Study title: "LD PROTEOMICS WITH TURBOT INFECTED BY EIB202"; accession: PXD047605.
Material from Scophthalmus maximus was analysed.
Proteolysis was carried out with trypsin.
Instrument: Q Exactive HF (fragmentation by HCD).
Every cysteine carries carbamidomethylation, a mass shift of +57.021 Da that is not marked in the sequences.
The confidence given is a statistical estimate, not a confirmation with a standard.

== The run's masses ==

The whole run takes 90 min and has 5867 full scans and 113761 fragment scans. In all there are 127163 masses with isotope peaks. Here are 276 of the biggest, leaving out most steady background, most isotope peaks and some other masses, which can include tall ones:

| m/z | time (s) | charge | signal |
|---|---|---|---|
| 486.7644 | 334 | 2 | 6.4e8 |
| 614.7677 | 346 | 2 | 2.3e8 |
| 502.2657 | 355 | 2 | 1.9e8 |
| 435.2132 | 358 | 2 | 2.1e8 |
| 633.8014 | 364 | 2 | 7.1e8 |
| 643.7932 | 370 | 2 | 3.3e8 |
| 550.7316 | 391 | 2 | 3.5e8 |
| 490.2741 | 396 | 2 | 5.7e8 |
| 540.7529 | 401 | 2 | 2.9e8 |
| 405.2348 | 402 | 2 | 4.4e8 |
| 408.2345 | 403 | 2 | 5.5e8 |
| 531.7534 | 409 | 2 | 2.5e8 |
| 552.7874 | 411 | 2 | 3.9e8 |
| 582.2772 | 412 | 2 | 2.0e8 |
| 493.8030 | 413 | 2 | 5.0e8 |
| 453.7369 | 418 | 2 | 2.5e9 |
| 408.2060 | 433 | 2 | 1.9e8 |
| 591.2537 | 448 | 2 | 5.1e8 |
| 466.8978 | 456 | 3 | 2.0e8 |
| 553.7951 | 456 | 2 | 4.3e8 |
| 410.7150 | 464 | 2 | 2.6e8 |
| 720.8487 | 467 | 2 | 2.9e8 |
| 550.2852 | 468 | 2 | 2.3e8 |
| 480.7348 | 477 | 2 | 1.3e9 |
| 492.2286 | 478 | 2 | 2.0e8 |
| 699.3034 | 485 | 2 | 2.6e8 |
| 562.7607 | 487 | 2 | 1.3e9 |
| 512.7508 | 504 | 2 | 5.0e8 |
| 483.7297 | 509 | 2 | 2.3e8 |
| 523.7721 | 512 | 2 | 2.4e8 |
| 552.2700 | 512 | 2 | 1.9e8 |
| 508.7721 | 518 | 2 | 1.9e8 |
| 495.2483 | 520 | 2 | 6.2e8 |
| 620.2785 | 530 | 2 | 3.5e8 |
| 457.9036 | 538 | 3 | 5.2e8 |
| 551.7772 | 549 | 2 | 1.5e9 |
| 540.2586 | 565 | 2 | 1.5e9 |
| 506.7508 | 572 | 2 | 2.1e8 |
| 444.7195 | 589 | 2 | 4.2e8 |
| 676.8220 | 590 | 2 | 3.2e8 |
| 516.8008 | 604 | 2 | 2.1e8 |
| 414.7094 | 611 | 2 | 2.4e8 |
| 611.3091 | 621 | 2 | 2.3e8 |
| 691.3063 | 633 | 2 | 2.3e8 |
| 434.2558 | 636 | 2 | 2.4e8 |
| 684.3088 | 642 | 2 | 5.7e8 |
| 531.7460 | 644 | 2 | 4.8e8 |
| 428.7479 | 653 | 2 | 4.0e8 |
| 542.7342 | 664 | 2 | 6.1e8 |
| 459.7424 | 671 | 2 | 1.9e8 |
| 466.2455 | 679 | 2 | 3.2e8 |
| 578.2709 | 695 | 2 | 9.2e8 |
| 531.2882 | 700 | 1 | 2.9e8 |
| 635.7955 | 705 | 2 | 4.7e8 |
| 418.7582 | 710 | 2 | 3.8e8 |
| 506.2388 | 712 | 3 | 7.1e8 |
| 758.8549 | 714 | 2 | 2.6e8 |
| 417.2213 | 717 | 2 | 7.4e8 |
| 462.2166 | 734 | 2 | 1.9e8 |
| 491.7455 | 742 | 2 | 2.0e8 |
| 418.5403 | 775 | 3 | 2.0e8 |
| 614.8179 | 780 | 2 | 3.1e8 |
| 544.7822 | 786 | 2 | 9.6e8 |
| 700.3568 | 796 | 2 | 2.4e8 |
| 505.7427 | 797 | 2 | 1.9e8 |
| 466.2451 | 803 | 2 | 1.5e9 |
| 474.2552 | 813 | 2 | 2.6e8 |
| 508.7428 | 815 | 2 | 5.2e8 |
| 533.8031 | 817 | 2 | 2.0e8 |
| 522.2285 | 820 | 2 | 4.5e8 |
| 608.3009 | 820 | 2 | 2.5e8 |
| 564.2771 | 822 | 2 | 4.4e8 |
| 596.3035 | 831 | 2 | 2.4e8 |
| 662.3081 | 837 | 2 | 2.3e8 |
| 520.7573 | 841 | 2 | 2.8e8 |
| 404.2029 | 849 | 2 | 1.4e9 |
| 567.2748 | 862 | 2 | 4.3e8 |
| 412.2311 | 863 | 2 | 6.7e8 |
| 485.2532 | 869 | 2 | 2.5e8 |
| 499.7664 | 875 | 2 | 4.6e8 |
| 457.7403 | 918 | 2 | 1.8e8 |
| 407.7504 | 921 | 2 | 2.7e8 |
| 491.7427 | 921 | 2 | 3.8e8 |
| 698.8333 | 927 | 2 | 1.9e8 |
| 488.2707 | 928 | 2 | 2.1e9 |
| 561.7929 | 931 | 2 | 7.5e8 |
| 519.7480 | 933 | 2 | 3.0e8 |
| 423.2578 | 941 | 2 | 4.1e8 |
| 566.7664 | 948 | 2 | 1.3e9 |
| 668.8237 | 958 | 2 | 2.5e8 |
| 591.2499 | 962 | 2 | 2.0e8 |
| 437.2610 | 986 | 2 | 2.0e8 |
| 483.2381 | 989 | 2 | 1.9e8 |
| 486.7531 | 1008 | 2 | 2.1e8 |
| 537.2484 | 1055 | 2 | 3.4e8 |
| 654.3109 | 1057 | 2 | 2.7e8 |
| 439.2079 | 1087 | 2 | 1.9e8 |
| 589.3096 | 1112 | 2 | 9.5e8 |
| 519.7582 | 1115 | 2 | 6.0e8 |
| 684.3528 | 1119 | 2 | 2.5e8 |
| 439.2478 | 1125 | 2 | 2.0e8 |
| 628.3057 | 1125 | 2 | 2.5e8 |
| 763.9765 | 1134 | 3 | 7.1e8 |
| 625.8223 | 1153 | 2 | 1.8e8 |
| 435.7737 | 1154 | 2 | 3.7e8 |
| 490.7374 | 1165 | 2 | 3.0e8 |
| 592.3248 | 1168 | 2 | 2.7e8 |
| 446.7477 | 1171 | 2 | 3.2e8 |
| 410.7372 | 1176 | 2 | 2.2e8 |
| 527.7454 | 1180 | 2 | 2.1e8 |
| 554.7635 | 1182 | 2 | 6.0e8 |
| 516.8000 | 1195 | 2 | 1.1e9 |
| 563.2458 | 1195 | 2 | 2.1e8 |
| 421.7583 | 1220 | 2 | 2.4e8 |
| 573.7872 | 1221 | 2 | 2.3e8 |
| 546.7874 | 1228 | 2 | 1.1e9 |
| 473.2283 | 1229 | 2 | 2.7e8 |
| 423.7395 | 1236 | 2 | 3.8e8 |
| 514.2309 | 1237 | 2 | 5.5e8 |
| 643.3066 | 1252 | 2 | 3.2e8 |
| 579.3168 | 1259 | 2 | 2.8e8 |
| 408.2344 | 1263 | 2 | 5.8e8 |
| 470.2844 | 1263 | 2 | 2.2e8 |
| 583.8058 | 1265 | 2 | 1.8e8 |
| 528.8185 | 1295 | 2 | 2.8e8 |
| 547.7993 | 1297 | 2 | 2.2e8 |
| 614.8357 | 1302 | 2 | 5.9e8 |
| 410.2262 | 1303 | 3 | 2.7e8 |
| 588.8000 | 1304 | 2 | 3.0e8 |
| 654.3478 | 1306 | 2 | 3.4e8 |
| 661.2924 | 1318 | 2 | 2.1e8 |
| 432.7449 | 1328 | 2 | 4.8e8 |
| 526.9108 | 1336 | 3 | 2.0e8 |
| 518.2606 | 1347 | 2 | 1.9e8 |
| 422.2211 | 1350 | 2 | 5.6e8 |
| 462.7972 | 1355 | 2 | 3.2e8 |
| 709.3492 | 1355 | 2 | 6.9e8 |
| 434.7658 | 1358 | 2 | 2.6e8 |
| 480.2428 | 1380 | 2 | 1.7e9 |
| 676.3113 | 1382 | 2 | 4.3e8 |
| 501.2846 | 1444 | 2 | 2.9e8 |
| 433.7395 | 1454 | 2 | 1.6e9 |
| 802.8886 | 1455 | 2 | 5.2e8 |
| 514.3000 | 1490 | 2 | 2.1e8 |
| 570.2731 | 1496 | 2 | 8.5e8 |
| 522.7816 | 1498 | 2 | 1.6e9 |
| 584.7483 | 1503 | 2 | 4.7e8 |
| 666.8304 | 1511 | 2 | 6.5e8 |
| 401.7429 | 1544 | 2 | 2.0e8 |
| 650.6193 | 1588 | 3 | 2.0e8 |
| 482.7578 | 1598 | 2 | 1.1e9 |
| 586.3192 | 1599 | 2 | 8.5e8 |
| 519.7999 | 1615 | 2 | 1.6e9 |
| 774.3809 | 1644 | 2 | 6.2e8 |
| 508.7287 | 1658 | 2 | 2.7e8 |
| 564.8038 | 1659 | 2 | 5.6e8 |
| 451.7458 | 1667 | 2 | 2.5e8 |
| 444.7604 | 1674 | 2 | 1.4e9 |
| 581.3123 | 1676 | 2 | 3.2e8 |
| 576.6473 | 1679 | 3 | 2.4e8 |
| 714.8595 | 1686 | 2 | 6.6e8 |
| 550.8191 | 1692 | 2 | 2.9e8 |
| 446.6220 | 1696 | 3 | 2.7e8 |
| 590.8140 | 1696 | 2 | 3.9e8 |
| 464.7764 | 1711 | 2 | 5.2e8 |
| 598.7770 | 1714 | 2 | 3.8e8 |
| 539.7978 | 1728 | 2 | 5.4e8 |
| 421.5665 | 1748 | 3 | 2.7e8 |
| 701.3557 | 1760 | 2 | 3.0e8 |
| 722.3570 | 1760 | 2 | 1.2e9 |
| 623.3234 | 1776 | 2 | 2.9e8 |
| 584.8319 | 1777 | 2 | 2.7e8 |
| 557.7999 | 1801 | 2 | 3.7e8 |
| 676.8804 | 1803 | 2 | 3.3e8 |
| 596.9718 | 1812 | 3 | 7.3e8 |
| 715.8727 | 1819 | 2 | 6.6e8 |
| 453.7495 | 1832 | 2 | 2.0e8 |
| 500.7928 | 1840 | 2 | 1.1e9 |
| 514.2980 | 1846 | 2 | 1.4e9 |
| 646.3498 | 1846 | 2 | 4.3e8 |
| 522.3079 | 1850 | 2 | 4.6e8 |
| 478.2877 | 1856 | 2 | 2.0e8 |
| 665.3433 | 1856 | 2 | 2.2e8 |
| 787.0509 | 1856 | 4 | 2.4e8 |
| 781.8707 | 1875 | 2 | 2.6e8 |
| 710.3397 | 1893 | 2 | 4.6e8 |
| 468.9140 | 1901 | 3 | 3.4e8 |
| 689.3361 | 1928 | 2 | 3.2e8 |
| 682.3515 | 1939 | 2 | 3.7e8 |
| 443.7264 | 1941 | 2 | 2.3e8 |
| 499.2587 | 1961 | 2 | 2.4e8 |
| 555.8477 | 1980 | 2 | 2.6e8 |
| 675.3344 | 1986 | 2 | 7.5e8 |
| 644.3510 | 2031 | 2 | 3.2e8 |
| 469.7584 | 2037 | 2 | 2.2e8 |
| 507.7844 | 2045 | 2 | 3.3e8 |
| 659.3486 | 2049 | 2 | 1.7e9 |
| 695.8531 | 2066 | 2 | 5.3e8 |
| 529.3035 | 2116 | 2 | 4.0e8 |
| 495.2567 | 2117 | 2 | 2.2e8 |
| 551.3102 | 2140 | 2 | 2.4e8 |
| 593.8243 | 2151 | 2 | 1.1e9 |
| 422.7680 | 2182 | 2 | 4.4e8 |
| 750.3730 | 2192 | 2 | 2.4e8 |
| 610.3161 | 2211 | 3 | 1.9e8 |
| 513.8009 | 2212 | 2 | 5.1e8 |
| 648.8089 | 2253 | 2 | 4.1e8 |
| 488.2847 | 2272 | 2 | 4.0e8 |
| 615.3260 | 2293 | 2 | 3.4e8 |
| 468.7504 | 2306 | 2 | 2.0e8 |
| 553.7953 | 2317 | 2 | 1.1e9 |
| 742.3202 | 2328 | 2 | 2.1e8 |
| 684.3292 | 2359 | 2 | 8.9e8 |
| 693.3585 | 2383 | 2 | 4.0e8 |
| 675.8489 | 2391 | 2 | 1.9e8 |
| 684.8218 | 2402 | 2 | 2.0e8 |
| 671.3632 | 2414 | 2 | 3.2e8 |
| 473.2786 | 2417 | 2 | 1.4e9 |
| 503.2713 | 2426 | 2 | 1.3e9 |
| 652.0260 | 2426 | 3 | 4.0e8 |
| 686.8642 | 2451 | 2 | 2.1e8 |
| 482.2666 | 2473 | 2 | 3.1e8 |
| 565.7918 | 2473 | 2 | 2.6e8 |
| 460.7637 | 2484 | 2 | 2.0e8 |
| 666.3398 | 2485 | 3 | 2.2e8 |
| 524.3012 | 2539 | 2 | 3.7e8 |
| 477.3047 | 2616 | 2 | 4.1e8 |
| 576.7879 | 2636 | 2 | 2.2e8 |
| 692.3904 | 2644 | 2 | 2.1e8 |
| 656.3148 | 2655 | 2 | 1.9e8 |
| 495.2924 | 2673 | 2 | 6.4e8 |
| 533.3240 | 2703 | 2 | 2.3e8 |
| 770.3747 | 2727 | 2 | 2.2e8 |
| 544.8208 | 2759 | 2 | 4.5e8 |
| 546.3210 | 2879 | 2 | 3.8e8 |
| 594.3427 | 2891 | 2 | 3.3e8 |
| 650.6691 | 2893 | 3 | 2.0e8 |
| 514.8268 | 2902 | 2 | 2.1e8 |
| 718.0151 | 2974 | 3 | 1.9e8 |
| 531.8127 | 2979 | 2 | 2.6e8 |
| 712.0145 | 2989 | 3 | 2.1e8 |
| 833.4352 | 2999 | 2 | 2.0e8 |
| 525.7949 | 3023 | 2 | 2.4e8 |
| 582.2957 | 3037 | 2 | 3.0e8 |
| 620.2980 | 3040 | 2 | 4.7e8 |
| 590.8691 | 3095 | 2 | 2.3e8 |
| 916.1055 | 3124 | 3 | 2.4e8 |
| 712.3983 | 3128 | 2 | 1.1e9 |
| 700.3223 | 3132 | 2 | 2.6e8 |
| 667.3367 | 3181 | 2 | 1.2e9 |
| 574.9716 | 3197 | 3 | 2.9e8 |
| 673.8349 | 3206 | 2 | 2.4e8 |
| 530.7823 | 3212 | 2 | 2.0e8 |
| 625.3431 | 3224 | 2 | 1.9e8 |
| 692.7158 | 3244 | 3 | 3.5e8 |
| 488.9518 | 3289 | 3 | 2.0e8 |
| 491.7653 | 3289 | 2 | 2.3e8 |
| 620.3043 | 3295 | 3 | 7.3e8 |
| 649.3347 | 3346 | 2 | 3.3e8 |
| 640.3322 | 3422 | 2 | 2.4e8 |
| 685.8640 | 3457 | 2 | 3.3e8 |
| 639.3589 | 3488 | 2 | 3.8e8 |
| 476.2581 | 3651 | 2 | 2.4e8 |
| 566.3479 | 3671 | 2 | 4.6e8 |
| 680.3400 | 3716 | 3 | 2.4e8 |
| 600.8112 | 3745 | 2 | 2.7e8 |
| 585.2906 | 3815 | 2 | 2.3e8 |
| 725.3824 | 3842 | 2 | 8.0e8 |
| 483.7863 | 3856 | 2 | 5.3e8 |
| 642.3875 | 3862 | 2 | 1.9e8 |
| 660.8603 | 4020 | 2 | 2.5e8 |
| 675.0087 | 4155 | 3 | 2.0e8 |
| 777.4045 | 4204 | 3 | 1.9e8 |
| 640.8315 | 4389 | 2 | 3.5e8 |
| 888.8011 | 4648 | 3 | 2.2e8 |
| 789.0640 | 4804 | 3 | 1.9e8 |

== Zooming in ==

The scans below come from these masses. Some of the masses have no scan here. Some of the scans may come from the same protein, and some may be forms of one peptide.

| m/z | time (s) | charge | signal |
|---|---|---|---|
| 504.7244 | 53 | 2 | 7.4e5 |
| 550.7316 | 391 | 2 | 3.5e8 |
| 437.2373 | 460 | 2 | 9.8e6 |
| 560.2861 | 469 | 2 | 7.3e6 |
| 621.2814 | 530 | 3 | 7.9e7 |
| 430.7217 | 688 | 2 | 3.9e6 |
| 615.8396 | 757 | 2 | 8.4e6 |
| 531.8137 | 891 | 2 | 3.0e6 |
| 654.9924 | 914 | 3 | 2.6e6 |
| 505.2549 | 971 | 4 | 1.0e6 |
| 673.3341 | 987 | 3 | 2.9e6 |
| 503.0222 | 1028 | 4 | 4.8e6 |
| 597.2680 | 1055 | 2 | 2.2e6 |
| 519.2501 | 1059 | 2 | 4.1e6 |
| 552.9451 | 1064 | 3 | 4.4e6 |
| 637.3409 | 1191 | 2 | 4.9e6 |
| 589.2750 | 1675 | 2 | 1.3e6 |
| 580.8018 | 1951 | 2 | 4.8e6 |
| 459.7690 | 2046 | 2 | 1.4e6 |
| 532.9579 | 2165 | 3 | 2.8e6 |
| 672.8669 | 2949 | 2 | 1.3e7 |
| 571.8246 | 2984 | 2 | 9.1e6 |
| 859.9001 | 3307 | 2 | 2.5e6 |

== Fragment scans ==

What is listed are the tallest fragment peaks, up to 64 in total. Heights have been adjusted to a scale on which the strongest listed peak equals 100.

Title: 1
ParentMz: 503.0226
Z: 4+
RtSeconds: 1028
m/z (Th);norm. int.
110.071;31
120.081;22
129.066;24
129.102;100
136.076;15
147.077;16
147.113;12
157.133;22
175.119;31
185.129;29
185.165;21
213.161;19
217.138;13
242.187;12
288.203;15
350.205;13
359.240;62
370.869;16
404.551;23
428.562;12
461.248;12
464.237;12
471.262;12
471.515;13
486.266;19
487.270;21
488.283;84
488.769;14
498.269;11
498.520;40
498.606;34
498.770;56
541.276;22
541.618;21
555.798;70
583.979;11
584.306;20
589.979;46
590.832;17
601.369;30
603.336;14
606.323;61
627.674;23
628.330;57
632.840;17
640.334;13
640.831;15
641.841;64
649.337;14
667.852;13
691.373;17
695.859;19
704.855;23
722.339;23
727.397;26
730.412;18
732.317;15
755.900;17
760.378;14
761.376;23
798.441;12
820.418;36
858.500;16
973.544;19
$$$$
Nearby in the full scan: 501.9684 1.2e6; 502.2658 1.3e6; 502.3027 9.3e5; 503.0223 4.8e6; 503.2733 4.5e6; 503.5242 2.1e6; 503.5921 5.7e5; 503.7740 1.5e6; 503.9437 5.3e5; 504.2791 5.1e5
Fragment matches: 175.119 y1 +R, 288.203 y2 +L, 359.240 y3 +A, 488.283 y4 +E, 601.369 y5 +I, 730.412 y6 +E, 858.500 y7 +K, 487.270 y8(2+) +D, 555.798 y9(2+) +H, 370.869 y9(3+), 606.323 y10(2+) +T, 404.551 y10(3+), 641.841 y11(2+) +A, 691.373 y12(2+) +V, 461.248 y12(3+), 755.900 y13(2+) +E, 820.418 y14(2+) +E, 589.979 y15(3+) +K, 627.674 y16(3+) +L, 488.769 y17(4+) +A, 129.066 b2 +GA, 628.330 b6, 727.397 b7 +V, 798.441 b8 +A, 640.334 b12(2+), 704.855 b13(2+) +E, 632.840 y11-H2O(2+), 695.859 b13-H2O(2+), 498.520 parent-H2O(4+), 498.770 parent-NH3(4+), 157.133 internal AL-CO, 185.129 internal AL, 242.187 internal LK, 110.071 immonium H, 640.831 b12(2+)+i
Sequence: GALKEEVATHDKEIEALR
Confidence: confident

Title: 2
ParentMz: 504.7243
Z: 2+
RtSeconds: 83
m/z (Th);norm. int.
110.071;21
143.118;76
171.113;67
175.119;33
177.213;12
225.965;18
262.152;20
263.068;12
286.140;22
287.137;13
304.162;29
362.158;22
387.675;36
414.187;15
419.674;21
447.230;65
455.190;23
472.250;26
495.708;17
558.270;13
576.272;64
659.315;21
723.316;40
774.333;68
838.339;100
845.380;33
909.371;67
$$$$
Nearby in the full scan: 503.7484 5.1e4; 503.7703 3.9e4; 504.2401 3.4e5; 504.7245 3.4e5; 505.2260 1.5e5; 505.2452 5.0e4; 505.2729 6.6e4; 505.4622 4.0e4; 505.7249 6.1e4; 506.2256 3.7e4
Fragment matches: 175.119 y1 +R, 262.152 y2 +S, 447.230 y4 +GQ, 576.272 y5 +E, 723.316 y6 +M[+15.9949], 362.158 y6(2+), 838.339 y7 +D, 419.674 y7(2+), 909.371 y8 +A, 455.190 y8(2+), 171.113 b2 +VA, 286.140 b3 +D, 558.270 y5-H2O, 659.315 y6-CH4SO, 387.675 y7-CH4SO(2+), 845.380 y8-CH4SO, 143.118 a2, 263.068 internal DM[+15.9949]
Sequence: VADM[+15.9949]EGQSR
Confidence: confident

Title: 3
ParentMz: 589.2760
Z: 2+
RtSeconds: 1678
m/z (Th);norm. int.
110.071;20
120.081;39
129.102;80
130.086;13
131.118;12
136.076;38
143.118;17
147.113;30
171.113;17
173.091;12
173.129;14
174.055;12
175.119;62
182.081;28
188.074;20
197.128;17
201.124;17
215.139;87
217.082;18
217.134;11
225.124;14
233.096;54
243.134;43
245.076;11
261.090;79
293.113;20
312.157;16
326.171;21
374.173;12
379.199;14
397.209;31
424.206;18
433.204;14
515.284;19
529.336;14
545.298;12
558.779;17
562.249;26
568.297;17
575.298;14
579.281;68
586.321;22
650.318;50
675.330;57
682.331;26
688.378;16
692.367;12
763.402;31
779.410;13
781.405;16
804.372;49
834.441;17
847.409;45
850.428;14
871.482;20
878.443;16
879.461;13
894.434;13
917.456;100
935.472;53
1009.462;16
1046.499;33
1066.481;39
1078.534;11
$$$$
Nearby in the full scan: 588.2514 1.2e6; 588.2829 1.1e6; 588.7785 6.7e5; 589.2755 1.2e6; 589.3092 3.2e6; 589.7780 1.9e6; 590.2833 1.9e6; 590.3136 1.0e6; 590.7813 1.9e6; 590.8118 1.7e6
Fragment matches: 175.119 y1 +R, 433.204 y3 +EE, 562.249 y4 +E, 675.330 y5 +L, 804.372 y6 +E, 917.456 y7 +L, 1046.499 y8 +E, 261.090 b2 +ME, 374.173 b3 +L, 233.096 a2
Sequence: MELELEEER
Confidence: confident
Another precursor seems to contribute: EITALAPSTM[+15.9949]K, charge 2, m/z 589.31; its peaks: 147.113 y1, 243.134 b2, 579.281 y5, 650.318 y6, 763.402 y7, 834.441 y8

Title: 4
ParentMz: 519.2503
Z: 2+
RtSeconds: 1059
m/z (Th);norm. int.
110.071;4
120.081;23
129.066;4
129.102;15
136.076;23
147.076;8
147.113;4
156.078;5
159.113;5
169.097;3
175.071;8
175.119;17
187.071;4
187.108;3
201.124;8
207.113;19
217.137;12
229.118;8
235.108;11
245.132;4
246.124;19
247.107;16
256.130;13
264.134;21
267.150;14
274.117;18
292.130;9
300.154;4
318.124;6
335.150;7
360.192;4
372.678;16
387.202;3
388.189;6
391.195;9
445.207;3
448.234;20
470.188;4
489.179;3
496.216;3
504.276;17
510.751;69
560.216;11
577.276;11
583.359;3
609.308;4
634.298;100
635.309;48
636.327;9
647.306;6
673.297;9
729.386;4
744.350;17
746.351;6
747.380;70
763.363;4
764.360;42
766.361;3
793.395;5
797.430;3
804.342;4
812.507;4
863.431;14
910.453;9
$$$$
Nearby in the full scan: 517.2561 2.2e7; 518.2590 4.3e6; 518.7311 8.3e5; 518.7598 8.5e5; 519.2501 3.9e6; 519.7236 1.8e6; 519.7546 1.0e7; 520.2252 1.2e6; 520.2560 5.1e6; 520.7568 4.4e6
Fragment matches: 175.119 y1 +R, 391.195 y3 +TD, 504.276 y4 +L, 764.360 y6 +EM, 863.431 y7 +V, 175.071 b2 +SS, 647.306 b6, 746.351 y6-H2O, 256.130 b3-H2O, 147.076 a2
Sequence: SSVEMLTDR
Confidence: confident

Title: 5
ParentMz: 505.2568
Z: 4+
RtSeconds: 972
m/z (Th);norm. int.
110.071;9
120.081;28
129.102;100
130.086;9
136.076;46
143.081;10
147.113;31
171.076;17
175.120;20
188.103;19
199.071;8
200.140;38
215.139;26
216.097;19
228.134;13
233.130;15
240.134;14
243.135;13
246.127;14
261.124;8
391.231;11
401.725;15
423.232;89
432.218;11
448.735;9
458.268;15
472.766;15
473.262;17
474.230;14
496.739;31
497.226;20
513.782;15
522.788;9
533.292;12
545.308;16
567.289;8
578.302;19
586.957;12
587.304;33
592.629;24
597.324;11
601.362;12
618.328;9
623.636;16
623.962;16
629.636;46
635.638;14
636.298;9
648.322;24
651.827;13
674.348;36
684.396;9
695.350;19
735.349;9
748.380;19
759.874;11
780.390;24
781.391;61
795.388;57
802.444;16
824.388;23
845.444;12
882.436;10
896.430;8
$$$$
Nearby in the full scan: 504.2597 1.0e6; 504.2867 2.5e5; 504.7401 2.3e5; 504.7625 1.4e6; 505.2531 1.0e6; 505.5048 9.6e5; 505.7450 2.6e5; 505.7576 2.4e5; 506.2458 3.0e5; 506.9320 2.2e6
Fragment matches: 175.120 y1 +R, 432.218 y3 +QE, 545.308 y4 +L, 674.348 y5 +E, 802.444 y6 +K, 401.725 y6(2+), 458.268 y7(2+) +L, 522.788 y8(2+) +E, 587.304 y9(2+) +E, 651.827 y10(2+) +E, 695.350 y11(2+) +S, 759.874 y12(2+) +E, 824.388 y13(2+) +E, 592.629 y14(3+) +K, 635.638 y15(3+) +E, 243.135 b2 +LE, 513.782 y8-H2O(2+), 578.302 y9-H2O(2+), 215.139 a2
Sequence: LEKEESEEELKELQER
Confidence: fairly confident

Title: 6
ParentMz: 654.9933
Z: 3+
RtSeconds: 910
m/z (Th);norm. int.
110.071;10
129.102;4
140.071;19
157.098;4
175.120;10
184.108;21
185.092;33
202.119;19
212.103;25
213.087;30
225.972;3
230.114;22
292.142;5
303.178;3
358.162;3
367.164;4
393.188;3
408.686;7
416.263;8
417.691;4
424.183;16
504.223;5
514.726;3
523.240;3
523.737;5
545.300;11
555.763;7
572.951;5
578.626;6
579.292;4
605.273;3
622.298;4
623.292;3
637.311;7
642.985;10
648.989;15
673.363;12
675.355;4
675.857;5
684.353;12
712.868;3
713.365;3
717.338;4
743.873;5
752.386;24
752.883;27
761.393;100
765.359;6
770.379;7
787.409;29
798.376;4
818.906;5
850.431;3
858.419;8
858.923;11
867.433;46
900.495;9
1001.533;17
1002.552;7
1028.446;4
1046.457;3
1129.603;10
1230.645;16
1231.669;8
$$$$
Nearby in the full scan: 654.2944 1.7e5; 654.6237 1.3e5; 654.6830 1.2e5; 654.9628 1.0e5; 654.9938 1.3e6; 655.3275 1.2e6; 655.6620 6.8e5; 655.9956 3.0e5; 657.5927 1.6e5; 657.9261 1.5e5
Fragment matches: 175.120 y1 +R, 303.178 y2 +Q, 416.263 y3 +L, 545.300 y4 +E, 673.363 y5 +Q, 787.409 y6 +N, 900.495 y7 +L, 1001.533 y8 +T, 1129.603 y9 +Q, 1230.645 y10 +T, 684.353 y11(2+) +H, 712.868 y12(2+) +G, 761.393 y13(2+) +P, 818.906 y14(2+) +D, 867.433 y15(2+) +P, 578.626 y15(3+), 230.114 b2 +QT, 367.164 b7(2+), 417.691 b8(2+) +T, 770.379 y6-NH3, 675.355 y11-H2O(2+), 752.386 y13-H2O(2+), 752.883 y13-NH3(2+), 858.923 y15-NH3(2+), 212.103 b2-H2O, 213.087 b2-NH3, 424.183 b4-H2O, 358.162 b7-H2O(2+), 408.686 b8-H2O(2+), 1046.457 b10-NH3, 523.240 b10-H2O(2+), 765.359 b14-H2O(2+), 202.119 a2, 648.989 parent-H2O(3+), 292.142 internal PGH, 393.188 internal PGHT, 504.223 internal PDPGH, 605.273 internal PDPGHT, 622.298 internal PGHTQT, 110.071 immonium H, 675.857 y11-H2O(2+)+i, 713.365 y12(2+)+i
Sequence: QTPDPGHTQTLNQELQR
Confidence: confident

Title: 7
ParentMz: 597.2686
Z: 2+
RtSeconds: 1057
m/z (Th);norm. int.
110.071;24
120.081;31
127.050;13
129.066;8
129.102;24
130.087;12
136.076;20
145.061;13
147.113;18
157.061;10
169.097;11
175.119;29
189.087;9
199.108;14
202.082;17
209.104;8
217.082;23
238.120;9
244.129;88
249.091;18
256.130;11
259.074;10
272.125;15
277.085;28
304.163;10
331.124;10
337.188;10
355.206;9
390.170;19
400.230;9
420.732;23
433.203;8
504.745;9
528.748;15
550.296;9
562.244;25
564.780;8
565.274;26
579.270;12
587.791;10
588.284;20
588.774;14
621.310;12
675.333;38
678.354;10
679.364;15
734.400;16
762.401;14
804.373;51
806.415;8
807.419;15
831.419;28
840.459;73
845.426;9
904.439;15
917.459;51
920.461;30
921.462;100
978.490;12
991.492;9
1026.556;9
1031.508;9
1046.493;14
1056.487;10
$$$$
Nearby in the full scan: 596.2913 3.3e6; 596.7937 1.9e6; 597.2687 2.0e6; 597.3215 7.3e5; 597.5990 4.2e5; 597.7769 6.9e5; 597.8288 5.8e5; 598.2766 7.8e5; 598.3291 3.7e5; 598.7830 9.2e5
Compared with scan 3, the neutral mass is about 15.99 Da heavier. Shared peaks include that scan's y1, y3, y4, y5, y6, y7 and y8.
Fragment matches: 175.119 y1 +R, 304.163 y2 +E, 433.203 y3 +E, 562.244 y4 +E, 675.333 y5 +L, 804.373 y6 +E, 917.459 y7 +L, 1046.493 y8 +E, 277.085 b2 +M[+15.9949]E, 390.170 b3 +L, 259.074 b2-H2O, 249.091 a2, 565.274 parent-CH4SO(2+)
Sequence: M[+15.9949]ELELEEER
Confidence: confident

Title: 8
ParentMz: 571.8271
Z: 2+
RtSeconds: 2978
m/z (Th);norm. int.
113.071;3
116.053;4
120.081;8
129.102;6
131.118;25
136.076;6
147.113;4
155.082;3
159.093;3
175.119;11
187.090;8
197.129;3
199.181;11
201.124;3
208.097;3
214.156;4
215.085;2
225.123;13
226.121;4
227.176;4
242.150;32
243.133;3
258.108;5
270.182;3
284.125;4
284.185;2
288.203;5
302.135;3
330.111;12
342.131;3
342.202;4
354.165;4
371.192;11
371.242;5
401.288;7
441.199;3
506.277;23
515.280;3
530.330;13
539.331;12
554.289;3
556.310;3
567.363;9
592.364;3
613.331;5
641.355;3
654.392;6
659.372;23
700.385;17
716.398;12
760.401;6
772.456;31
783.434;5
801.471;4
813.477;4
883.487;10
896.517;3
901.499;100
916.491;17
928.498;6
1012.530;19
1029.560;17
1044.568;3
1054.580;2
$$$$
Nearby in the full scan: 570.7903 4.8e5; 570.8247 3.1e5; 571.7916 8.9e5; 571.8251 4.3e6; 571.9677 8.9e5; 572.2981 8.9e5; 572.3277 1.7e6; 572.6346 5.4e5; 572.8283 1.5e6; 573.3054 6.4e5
Fragment matches: 175.119 y1 +R, 288.203 y2 +L, 401.288 y3 +L, 530.330 y4 +E, 659.372 y5 +E, 772.456 y6 +L, 901.499 y7 +E, 1029.560 y8 +Q, 515.280 y8(2+), 242.150 b2 +IQ, 371.192 b3 +E, 641.355 y5-H2O, 883.487 y7-H2O, 1012.530 y8-NH3, 506.277 y8-H2O(2+), 225.123 b2-NH3, 354.165 b3-NH3, 214.156 a2, 199.181 internal LL-CO, 227.176 internal LL, 243.133 internal EL, 258.108 internal QE
Sequence: IQELEELLR
Confidence: confident
Another precursor seems to contribute: DSVVMQSALESPVPVR, charge 3, m/z 571.97; its peaks: 302.135 b3, 371.242 y3, 567.363 y5, 654.392 y6, 783.434 y7, 896.517 y8

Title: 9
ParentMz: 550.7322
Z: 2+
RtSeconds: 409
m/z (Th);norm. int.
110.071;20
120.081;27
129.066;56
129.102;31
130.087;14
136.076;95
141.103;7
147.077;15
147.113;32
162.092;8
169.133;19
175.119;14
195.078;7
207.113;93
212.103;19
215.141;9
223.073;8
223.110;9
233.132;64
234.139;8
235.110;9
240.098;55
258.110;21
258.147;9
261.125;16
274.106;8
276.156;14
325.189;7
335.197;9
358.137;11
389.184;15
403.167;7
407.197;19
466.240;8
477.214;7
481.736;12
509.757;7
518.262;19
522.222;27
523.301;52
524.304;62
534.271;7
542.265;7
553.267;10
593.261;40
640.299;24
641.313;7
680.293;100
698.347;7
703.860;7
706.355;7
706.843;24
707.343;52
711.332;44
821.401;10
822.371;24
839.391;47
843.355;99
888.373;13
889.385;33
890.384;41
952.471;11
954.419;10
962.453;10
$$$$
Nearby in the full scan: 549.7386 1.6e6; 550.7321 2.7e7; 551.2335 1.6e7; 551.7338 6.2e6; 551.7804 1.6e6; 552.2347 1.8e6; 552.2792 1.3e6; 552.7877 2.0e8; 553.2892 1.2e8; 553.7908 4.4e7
Fragment matches: 147.113 y1 +K, 276.156 y2 +E, 407.197 y3 +M, 522.222 y4 +D, 593.261 y5 +A, 680.293 y6 +S, 843.355 y7 +Y, 258.110 b2 +EQ, 129.102 y1-H2O, 130.087 y1-NH3, 258.147 y2-H2O, 389.184 y3-H2O, 240.098 b2-H2O, 274.106 internal SAD, 136.076 immonium Y
Sequence: EQYSADMEK
Confidence: confident
Another precursor seems to contribute: M[+15.9949]LQASSMSTK, charge 2, m/z 550.26; its peaks: 261.125 b2, 553.267 y5, 640.299 y6, 711.332 y7, 839.391 y8

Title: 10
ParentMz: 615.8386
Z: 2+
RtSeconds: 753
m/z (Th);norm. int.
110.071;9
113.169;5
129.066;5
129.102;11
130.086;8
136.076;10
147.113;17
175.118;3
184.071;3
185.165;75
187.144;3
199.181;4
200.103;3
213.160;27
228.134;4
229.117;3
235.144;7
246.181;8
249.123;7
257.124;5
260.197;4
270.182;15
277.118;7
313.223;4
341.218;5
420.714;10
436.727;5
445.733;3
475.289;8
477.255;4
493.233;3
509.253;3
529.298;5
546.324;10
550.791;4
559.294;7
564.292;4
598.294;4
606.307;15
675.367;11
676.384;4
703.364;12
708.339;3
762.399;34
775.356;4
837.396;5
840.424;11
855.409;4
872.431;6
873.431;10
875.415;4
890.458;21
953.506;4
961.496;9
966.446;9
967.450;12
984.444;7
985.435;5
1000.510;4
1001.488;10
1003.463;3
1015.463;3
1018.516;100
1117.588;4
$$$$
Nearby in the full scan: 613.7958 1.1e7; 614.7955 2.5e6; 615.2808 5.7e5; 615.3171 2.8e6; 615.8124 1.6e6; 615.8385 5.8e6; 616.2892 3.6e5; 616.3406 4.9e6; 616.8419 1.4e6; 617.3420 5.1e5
Fragment matches: 147.113 y1 +K, 260.197 y2 +L, 475.289 y4 +SQ, 546.324 y5 +A, 675.367 y6 +E, 762.399 y7 +S, 890.458 y8 +Q, 445.733 y8(2+), 961.496 y9 +A, 1018.516 y10 +G, 1117.588 y11 +V, 559.294 y11(2+), 213.160 b2 +LV, 270.182 b3 +G, 341.218 b4 +A, 129.102 y1-H2O, 130.086 y1-NH3, 529.298 y5-NH3, 873.431 y8-NH3, 436.727 y8-H2O(2+), 1000.510 y10-H2O, 1001.488 y10-NH3, 185.165 a2, 313.223 a4, 129.066 internal GA, 200.103 internal AQ, 228.134 internal VGA, 257.124 internal GAQ
Sequence: LVGAQSEASQLK
Confidence: confident
Another precursor seems to contribute: EFLHAQEEVK, charge 2, m/z 615.31; its peaks: 246.181 y2, 277.118 b2, 703.364 y6, 840.424 y7, 953.506 y8, 984.444 b8

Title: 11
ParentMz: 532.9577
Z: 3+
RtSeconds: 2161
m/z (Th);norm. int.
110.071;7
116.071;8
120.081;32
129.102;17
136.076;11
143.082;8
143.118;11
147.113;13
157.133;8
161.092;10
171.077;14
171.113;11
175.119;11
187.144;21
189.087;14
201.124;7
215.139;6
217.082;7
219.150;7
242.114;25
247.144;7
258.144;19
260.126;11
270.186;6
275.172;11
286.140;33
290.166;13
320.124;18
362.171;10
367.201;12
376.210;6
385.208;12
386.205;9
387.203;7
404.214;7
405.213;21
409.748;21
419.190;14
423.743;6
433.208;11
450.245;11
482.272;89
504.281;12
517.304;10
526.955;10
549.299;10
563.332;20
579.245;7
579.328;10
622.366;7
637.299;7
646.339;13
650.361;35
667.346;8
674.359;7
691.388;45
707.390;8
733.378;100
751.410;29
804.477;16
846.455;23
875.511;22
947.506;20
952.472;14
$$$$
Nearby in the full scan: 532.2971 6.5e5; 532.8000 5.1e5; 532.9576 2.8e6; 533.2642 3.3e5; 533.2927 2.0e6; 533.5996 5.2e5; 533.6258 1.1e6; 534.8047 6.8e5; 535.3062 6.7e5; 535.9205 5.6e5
Fragment matches: 147.113 y1 +K, 275.172 y2 +Q, 404.214 y3 +E, 517.304 y4 +L, 646.339 y5 +E, 733.378 y6 +S, 846.455 y7 +I, 947.506 y8 +T, 482.272 b4, 579.328 b5 +P, 290.166 b5(2+), 650.361 b6 +A, 751.410 b7 +T, 376.210 b7(2+), 129.102 y1-H2O, 258.144 y2-NH3, 386.205 y3-H2O, 549.299 y10-H2O(2+), 175.119 b3-H2O(2+), 367.201 b7-H2O(2+), 423.743 b8-H2O(2+), 622.366 a6, 526.955 parent-H2O(3+), 187.144 internal TI-CO, 201.124 internal IS, 215.139 internal TI, 217.082 internal SE
Sequence: RLPDPATISELEQK
Confidence: confident
Another precursor seems to contribute: STAIQLFQR, charge 2, m/z 532.30; its peaks: 189.087 b2, 260.126 b3, 450.245 y3, 563.332 y4, 691.388 y5, 804.477 y6, 875.511 y7

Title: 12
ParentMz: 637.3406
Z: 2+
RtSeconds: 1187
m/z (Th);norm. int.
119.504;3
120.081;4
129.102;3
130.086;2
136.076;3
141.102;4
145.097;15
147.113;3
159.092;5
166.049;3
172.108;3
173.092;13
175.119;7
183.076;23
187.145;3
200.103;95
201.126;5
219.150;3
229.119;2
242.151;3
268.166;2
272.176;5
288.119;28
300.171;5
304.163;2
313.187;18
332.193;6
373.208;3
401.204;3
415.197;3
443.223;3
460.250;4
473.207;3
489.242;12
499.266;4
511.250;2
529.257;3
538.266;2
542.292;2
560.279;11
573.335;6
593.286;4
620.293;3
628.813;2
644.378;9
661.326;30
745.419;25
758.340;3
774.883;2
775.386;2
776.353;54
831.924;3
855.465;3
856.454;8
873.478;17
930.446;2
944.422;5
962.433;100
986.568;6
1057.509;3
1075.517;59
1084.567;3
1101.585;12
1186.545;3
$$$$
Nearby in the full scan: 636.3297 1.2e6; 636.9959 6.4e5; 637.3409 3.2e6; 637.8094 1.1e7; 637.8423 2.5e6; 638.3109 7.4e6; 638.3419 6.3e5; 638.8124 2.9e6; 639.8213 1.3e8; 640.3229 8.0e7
Fragment matches: 147.113 y1 +K, 332.193 y3 +GQ, 460.250 y4 +Q, 573.335 y5 +L, 644.378 y6 +A, 745.419 y7 +T, 373.208 y7(2+), 873.478 y8 +Q, 986.568 y9 +L, 1101.585 y10 +D, 173.092 b2 +TA, 288.119 b3 +D, 401.204 b4 +L, 529.257 b5 +Q, 129.102 y1-H2O, 130.086 y1-NH3, 443.223 y4-NH3, 855.465 y8-H2O, 856.454 y8-NH3, 1084.567 y10-NH3, 542.292 y10-H2O(2+), 511.250 b5-H2O, 145.097 a2, 313.187 internal ALQ
Sequence: TADLQTALQGQK
Confidence: confident

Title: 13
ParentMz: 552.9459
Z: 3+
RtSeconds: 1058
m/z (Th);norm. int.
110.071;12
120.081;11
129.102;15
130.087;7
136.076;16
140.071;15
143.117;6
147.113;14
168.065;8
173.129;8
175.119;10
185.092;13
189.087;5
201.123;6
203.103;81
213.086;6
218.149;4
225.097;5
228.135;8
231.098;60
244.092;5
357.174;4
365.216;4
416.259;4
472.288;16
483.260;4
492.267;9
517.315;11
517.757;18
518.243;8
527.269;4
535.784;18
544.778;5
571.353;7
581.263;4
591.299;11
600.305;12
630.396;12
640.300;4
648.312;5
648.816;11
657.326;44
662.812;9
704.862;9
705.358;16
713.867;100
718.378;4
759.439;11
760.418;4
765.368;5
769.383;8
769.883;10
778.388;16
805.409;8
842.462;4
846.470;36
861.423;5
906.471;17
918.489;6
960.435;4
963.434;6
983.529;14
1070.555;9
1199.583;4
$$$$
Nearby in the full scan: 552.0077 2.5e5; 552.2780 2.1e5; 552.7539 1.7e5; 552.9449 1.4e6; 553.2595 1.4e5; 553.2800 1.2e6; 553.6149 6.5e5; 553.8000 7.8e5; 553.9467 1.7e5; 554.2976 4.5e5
Fragment matches: 175.119 y1 +R, 416.259 y3 +QL, 517.315 y4 +T, 630.396 y5 +L, 759.439 y6 +E, 846.470 y7 +S, 983.529 y8 +H, 492.267 y8(2+), 1070.555 y9 +S, 535.784 y9(2+), 600.305 y10(2+) +E, 657.326 y11(2+) +N, 713.867 y12(2+) +L, 778.388 y13(2+) +E, 231.098 b2 +TE, 483.260 y8-H2O(2+), 527.269 y9-NH3(2+), 591.299 y10-H2O(2+), 648.816 y11-NH3(2+), 704.862 y12-H2O(2+), 705.358 y12-NH3(2+), 769.383 y13-H2O(2+), 769.883 y13-NH3(2+), 213.086 b2-H2O, 203.103 a2, 225.097 internal SH, 228.135 internal LN, 244.092 internal NE, 357.174 internal ELN, 110.071 immonium H
Sequence: TELNESHSELTQLR
Confidence: confident

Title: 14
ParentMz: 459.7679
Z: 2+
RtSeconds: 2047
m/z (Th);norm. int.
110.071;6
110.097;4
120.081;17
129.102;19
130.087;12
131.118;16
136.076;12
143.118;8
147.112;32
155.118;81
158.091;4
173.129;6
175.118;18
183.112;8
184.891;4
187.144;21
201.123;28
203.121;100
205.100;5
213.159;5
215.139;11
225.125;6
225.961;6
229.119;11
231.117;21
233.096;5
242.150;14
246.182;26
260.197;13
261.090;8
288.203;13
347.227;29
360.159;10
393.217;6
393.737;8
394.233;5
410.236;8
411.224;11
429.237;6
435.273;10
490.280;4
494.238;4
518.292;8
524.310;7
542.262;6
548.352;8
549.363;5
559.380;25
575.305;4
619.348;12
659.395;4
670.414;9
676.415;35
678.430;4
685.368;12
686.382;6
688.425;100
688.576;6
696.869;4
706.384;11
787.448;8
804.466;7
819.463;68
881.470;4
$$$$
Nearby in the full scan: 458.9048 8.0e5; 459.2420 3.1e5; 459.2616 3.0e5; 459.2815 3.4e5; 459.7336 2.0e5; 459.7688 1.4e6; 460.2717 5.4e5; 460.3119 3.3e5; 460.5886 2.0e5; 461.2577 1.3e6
Fragment matches: 147.112 y1 +K, 260.197 y2 +I, 347.227 y3 +S, 559.380 y5 +VI, 688.425 y6 +E, 819.463 y7 +M, 410.236 y7(2+), 231.117 b2 +VM, 360.159 b3 +E, 129.102 y1-H2O, 130.087 y1-NH3, 670.414 y6-H2O, 203.121 a2, 173.129 internal IS-CO, 183.112 internal IS-H2O, 201.123 internal IS, 213.159 internal VI, 229.119 internal EV, 233.096 internal ME-CO, 261.090 internal ME, 429.237 internal EVIS
Sequence: VMEVISIK
Confidence: fairly confident

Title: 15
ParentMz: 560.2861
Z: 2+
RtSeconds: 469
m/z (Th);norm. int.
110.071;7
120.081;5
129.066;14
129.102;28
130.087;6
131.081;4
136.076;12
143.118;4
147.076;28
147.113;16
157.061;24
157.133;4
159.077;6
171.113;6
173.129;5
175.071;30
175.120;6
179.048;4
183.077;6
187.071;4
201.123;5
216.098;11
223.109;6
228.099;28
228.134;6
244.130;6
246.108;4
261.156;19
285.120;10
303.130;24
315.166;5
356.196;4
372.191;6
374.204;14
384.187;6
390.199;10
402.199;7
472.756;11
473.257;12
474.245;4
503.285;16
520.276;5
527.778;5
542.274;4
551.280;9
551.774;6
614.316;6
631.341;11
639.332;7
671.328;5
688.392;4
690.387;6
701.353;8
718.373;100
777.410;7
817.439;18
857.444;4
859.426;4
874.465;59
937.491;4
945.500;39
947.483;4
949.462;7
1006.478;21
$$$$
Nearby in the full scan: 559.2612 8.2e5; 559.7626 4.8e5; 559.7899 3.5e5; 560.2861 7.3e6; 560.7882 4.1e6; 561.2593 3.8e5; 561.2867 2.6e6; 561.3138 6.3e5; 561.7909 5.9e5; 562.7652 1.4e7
Fragment matches: 147.113 y1 +K, 261.156 y2 +N, 390.199 y3 +E, 503.285 y4 +L, 631.341 y5 +Q, 718.373 y6 +S, 817.439 y7 +V, 874.465 y8 +G, 945.500 y9 +A, 473.257 y9(2+), 175.071 b2 +SS, 246.108 b3 +A, 303.130 b4 +G, 402.199 b5 +V, 129.102 y1-H2O, 130.087 y1-NH3, 244.130 y2-NH3, 372.191 y3-H2O, 614.316 y5-NH3, 701.353 y6-NH3, 857.444 y8-NH3, 157.061 b2-H2O, 228.099 b3-H2O, 285.120 b4-H2O, 384.187 b5-H2O, 147.076 a2, 374.204 a5, 551.280 parent-H2O(2+), 551.774 parent-NH3(2+), 129.066 internal AG, 131.081 internal SA-CO, 159.077 internal SA, 216.098 internal SQ, 228.134 internal AGV, 315.166 internal VSQ
Sequence: SSAGVSQLENK
Confidence: confident

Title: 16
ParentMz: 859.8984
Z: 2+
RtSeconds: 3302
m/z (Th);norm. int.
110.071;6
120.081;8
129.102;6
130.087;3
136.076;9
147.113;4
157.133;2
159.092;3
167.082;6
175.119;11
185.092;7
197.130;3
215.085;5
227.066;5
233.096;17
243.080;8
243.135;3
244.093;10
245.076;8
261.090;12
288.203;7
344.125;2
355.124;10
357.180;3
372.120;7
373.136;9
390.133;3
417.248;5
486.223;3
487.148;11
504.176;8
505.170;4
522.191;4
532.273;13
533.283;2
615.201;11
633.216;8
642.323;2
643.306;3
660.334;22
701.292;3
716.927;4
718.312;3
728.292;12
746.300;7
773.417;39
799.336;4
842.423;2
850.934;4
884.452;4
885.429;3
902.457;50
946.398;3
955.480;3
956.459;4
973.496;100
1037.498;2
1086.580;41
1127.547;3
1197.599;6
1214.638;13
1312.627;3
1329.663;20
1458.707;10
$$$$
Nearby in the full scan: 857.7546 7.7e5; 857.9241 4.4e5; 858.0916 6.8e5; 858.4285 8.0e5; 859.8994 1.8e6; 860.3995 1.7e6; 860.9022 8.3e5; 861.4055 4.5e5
Fragment matches: 175.119 y1 +R, 288.203 y2 +L, 417.248 y3 +E, 532.273 y4 +D, 660.334 y5 +Q, 773.417 y6 +L, 902.457 y7 +E, 973.496 y8 +A, 1086.580 y9 +L, 1214.638 y10 +Q, 1329.663 y11 +D, 1458.707 y12 +E, 261.090 b2 +EM, 390.133 b3 +E, 633.216 b5 +DQ, 746.300 b6 +L, 642.323 y5-H2O, 643.306 y5-NH3, 884.452 y7-H2O, 885.429 y7-NH3, 955.480 y8-H2O, 1312.627 y11-NH3, 243.080 b2-H2O, 372.120 b3-H2O, 487.148 b4-H2O, 728.292 b6-H2O, 799.336 b7-H2O, 233.096 a2, 718.312 a6, 227.066 internal ED-H2O, 243.135 internal EL, 244.093 internal DQ, 245.076 internal ED, 355.124 internal EDQ-H2O, 357.180 internal DQL, 373.136 internal EDQ, 486.223 internal EDQL, 504.176 internal MEDQ
Sequence: EMEDQLAELQDELR
Confidence: confident

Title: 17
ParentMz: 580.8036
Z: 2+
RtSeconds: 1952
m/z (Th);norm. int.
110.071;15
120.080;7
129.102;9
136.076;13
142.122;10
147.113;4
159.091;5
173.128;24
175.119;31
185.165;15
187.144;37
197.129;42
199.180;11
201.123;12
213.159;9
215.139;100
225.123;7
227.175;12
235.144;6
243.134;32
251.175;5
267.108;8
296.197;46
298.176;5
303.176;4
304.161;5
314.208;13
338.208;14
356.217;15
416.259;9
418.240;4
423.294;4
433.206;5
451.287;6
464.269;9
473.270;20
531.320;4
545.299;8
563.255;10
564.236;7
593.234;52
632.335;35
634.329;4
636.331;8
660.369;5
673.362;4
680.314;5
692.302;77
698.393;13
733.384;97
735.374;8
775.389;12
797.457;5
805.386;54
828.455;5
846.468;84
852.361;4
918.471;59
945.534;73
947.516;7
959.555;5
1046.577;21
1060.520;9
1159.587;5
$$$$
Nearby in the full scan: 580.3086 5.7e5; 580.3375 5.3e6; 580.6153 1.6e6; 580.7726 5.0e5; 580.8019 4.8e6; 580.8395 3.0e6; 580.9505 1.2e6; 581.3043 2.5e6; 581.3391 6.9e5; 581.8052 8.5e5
Fragment matches: 175.119 y1 +R, 304.161 y2 +E, 433.206 y3 +E, 593.234 y4 +C, 692.302 y5 +V, 805.386 y6 +L, 918.471 y7 +L, 243.134 b2 +EI, 356.217 b3 +L, 225.123 b2-H2O, 338.208 b3-H2O, 451.287 b4-H2O, 215.139 a2
Sequence: EILLVCEER
Confidence: confident
Another precursor seems to contribute: ITVLTSELQR, charge 2, m/z 580.34; its peaks: 303.176 y2, 314.208 b3, 416.259 y3, 632.335 y5, 733.384 y6, 846.468 y7, 945.534 y8, 1046.577 y9

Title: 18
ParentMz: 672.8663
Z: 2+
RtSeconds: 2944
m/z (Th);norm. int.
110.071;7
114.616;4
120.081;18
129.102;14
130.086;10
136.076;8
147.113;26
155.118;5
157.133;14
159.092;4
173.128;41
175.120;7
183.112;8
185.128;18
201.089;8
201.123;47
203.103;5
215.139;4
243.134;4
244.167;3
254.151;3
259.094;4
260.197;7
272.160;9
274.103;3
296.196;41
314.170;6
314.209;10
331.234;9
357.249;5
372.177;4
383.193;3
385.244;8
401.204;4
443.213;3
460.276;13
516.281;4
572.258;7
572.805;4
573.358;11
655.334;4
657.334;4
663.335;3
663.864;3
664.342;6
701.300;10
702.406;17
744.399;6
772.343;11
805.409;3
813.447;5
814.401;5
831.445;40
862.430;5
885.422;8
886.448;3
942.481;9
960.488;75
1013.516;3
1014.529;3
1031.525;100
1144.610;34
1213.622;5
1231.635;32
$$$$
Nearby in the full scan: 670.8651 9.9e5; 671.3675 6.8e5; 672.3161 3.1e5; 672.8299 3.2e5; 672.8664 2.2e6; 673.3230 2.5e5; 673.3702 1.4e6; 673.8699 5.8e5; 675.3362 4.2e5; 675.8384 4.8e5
Fragment matches: 147.113 y1 +K, 260.197 y2 +I, 331.234 y3 +A, 460.276 y4 +E, 573.358 y5 +L, 702.406 y6 +E, 831.445 y7 +E, 960.488 y8 +E, 1031.525 y9 +A, 1144.610 y10 +L, 572.805 y10(2+), 1231.635 y11 +S, 201.123 b2 +LS, 314.209 b3 +L, 385.244 b4 +A, 129.102 y1-H2O, 130.086 y1-NH3, 942.481 y8-H2O, 1013.516 y9-H2O, 1213.622 y11-H2O, 183.112 b2-H2O, 296.196 b3-H2O, 173.128 a2, 357.249 a4, 663.864 parent-H2O(2+), 157.133 internal LA-CO, 185.128 internal LA, 201.089 internal AE, 215.139 internal EL-CO, 243.134 internal EL, 254.151 internal SLA-H2O, 259.094 internal EE, 272.160 internal SLA, 314.170 internal LAE, 372.177 internal EEL, 401.204 internal SLAE, 443.213 internal LAEE
Sequence: LSLAEEELEAIK
Confidence: confident

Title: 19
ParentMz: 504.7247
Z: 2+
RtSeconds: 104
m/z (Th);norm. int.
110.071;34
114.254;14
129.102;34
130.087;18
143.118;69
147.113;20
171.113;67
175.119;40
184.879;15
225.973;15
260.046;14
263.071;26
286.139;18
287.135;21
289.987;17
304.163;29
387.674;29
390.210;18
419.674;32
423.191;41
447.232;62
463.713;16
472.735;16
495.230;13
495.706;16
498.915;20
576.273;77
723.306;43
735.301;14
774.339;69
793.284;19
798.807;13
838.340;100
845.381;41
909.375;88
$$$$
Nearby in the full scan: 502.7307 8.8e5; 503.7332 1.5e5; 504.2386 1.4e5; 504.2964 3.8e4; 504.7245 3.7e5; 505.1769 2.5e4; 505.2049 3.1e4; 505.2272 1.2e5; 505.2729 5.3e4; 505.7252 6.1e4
Same precursor as scan 2 and at about the same time. Shared peaks include scan 2's b3, y1, y4, y5, y6, y7, y7(2+) and y8.
Fragment matches: 175.119 y1 +R, 390.210 y3 +QS, 447.232 y4 +G, 576.273 y5 +E, 723.306 y6 +M[+15.9949], 838.340 y7 +D, 419.674 y7(2+), 909.375 y8 +A, 171.113 b2 +VA, 286.139 b3 +D, 774.339 y7-CH4SO, 387.674 y7-CH4SO(2+), 845.381 y8-CH4SO, 143.118 a2, 263.071 internal DM[+15.9949]
Sequence: VADM[+15.9949]EGQSR
Confidence: confident

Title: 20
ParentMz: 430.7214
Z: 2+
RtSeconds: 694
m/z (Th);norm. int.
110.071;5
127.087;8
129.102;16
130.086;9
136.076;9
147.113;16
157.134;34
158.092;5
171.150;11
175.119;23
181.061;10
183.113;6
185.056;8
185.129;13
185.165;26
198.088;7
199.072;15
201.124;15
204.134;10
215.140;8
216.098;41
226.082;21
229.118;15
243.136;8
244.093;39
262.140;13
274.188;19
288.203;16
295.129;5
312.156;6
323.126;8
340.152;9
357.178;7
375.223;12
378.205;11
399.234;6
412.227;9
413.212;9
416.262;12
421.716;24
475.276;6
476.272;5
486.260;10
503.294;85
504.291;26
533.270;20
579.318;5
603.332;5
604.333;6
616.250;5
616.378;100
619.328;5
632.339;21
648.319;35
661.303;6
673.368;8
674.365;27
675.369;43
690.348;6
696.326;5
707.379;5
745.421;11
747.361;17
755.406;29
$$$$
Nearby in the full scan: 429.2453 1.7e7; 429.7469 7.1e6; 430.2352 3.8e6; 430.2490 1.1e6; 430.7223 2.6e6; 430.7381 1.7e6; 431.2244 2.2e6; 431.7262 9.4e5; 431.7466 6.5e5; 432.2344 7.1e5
Fragment matches: 147.113 y1 +K, 262.140 y2 +D, 375.223 y3 +L, 244.093 b2 +QD, 357.178 b3 +L, 129.102 y1-H2O, 130.086 y1-NH3, 486.260 y4-H2O, 226.082 b2-H2O, 340.152 b3-NH3, 696.326 b6-H2O, 216.098 a2, 421.716 parent-H2O(2+)
Sequence: QDLELDK
Confidence: fairly confident
Another precursor seems to contribute: NELSQLR, charge 2, m/z 430.23; its peaks: 175.119 y1, 288.203 y2, 416.262 y3, 503.294 y4, 616.378 y5, 745.421 y6

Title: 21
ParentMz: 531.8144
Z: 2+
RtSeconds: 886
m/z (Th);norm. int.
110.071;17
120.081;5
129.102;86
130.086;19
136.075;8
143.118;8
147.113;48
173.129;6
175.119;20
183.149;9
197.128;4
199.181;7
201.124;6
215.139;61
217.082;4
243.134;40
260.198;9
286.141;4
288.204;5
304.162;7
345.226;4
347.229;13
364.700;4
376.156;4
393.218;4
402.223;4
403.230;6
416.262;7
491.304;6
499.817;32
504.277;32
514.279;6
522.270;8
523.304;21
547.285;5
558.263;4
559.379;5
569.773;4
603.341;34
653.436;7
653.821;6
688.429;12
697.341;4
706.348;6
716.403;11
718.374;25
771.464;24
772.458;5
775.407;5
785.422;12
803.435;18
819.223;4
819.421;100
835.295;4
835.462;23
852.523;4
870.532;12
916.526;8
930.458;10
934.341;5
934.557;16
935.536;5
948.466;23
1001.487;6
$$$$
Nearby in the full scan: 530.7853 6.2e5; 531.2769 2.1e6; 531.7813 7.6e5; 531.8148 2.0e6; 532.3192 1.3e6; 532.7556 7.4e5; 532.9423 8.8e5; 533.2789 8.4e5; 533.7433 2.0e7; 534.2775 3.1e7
Relative to scan 14, the neutral mass is about 144.09 Da heavier. Shared peaks include that scan's y1, y2, y3, y5 and y6.
Fragment matches: 147.113 y1 +K, 260.198 y2 +I, 347.229 y3 +S, 559.379 y5 +VI, 688.429 y6 +E, 835.462 y7 +M[+15.9949], 716.403 b6, 803.435 b7 +S, 402.223 b7(2+), 916.526 b8 +I, 129.102 y1-H2O, 130.086 y1-NH3, 771.464 y7-CH4SO, 870.532 y8-CH4SO, 785.422 b7-H2O, 393.218 b7-H2O(2+), 852.523 b8-CH4SO, 499.817 parent-CH4SO(2+), 523.304 parent-NH3(2+), 376.156 internal VM[+15.9949]E
Sequence: KVM[+15.9949]EVISIK
Confidence: confident
Another precursor seems to contribute: LETDVTVER, charge 2, m/z 531.28; its peaks: 175.119 y1, 243.134 b2, 304.162 y2, 403.230 y3, 504.277 y4, 718.374 y6, 819.421 y7, 948.466 y8

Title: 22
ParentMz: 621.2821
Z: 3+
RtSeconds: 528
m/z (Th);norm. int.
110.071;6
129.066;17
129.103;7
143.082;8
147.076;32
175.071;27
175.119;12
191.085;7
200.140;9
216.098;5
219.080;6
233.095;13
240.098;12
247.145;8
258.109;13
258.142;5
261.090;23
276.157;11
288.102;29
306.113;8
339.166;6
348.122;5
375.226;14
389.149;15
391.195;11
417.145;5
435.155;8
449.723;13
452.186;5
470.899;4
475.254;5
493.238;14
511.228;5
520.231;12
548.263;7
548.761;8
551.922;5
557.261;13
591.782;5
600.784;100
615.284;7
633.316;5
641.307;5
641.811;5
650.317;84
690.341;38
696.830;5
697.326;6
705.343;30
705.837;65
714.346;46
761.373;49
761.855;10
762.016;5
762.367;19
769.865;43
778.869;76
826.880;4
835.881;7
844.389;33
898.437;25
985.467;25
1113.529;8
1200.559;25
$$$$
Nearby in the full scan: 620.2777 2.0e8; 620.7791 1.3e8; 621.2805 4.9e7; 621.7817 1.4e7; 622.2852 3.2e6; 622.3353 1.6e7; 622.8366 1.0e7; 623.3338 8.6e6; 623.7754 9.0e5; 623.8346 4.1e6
Fragment matches: 175.119 y1 +R, 391.195 y3 +SE, 520.231 y4 +E, 633.316 y5 +I, 690.341 y6 +G, 761.373 y7 +A, 898.437 y8 +H, 449.723 y8(2+), 985.467 y9 +S, 493.238 y9(2+), 1113.529 y10 +Q, 557.261 y10(2+), 1200.559 y11 +S, 600.784 y11(2+), 650.317 y12(2+) +V, 714.346 y13(2+) +Q, 778.869 y14(2+) +E, 844.389 y15(2+) +M, 175.071 b2 +SS, 306.113 b3 +M, 435.155 b4 +E, 548.263 y10-H2O(2+), 591.782 y11-H2O(2+), 641.307 y12-H2O(2+), 705.343 y13-H2O(2+), 705.837 y13-NH3(2+), 769.865 y14-H2O(2+), 835.881 y15-NH3(2+), 288.102 b3-H2O, 417.145 b4-H2O, 147.076 a2, 615.284 parent-H2O(3+), 129.066 internal AG, 191.085 internal SM-CO, 216.098 internal SQ, 219.080 internal SM, 233.095 internal ME-CO, 240.098 internal EQ-H2O, 258.109 internal EQ, 261.090 internal ME, 348.122 internal SME, 389.149 internal MEQ, 110.071 immonium H, 548.761 y10-H2O(2+)+i, 641.811 y12-H2O(2+)+i
Sequence: SSMEQVSQSHAGIESER
Confidence: confident

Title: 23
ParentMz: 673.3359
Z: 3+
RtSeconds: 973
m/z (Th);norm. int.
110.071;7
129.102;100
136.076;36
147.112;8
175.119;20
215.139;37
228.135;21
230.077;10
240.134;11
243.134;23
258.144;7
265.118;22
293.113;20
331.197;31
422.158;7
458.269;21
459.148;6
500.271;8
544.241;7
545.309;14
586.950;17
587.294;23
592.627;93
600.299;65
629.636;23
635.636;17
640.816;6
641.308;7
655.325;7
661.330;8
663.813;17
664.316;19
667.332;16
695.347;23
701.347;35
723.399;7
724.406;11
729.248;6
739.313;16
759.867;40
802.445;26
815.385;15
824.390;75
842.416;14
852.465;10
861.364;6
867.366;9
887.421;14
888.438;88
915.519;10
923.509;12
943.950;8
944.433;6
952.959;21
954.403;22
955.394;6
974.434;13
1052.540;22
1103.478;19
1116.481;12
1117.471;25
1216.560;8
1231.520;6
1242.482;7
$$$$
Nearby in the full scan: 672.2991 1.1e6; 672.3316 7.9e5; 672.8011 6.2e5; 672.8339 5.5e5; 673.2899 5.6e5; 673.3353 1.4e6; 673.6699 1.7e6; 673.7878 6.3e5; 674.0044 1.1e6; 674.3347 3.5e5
Same neutral mass as scan 5, at another charge and at about the same time. Shared peaks include that scan's y1, y4, y6, y7(2+), y11(2+), y12(2+), y13(2+) and y14(3+).
Fragment matches: 175.119 y1 +R, 545.309 y4 +LQE, 802.445 y6 +KE, 915.519 y7 +L, 458.269 y7(2+), 695.347 y11(2+), 759.867 y12(2+) +E, 824.390 y13(2+) +E, 888.438 y14(2+) +K, 592.627 y14(3+), 952.959 y15(2+) +E, 243.134 b2 +LE, 500.271 b4 +KE, 974.434 b8, 1103.478 b9 +E, 1216.560 b10 +L, 815.385 y13-H2O(2+), 943.950 y15-H2O(2+), 664.316 b11-NH3(2+), 215.139 a2, 667.332 parent-H2O(3+)
Sequence: LEKEESEEELKELQER
Confidence: confident

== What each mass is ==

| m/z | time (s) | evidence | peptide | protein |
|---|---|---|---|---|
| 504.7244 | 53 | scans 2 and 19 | VADM[+15.9949]EGQSR | Cingulin (A0A8D3B3D5) |
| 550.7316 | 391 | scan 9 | EQYSADMEK | Cingulin (A0A8D3B3D5) |
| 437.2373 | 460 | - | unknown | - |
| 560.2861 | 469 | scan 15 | SSAGVSQLENK | Cingulin (A0A8D3B3D5) |
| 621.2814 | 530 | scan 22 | SSMEQVSQSHAGIESER | Cingulin (A0A8D3B3D5) |
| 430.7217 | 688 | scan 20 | QDLELDK | Cingulin (A0A8D3B3D5) |
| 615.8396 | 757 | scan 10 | LVGAQSEASQLK | Cingulin (A0A8D3B3D5) |
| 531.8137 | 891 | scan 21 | KVM[+15.9949]EVISIK | Cingulin (A0A8D3B3D5) |
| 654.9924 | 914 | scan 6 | QTPDPGHTQTLNQELQR | Cingulin (A0A8D3B3D5) |
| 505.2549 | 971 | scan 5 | LEKEESEEELKELQER | Cingulin (A0A8D3B3D5) |
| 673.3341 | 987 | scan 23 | LEKEESEEELKELQER | Cingulin (A0A8D3B3D5) |
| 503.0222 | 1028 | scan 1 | GALKEEVATHDKEIEALR | Cingulin (A0A8D3B3D5) |
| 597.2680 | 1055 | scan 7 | M[+15.9949]ELELEEER | Cingulin (A0A8D3B3D5) |
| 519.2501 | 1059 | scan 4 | SSVEMLTDR | Cingulin (A0A8D3B3D5) |
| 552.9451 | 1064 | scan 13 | TELNESHSELTQLR | Cingulin (A0A8D3B3D5) |
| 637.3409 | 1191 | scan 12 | TADLQTALQGQK | Cingulin (A0A8D3B3D5) |
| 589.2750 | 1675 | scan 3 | MELELEEER | Cingulin (A0A8D3B3D5) |
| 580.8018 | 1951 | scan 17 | EILLVCEER | Cingulin (A0A8D3B3D5) |
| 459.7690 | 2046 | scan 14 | VMEVISIK | Cingulin (A0A8D3B3D5) |
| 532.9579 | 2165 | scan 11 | RLPDPATISELEQK | Cingulin (A0A8D3B3D5) |
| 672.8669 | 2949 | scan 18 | LSLAEEELEAIK | Cingulin (A0A8D3B3D5) |
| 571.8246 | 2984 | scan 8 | IQELEELLR | Cingulin (A0A8D3B3D5) |
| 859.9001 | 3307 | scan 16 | EMEDQLAELQDELR | Cingulin (A0A8D3B3D5) |

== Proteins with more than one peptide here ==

- Scans 1, 2, 3, 4, 5, 6, 7, 8, 9, 10, 11, 12, 13, 14, 15, 16, 17, 18, 19, 20, 21, 22 and 23: 20 peptides of Cingulin (LOC118308896, A0A8D3B3D5). These scans cover residues 383-394, 424-437, 449-462, 504-530, 533-549, 605-620, 627-643, 665-673, 710-735, 738-749, 931-939, 984-1001, 1024-1030 and 1044-1072 of its 1211 residues.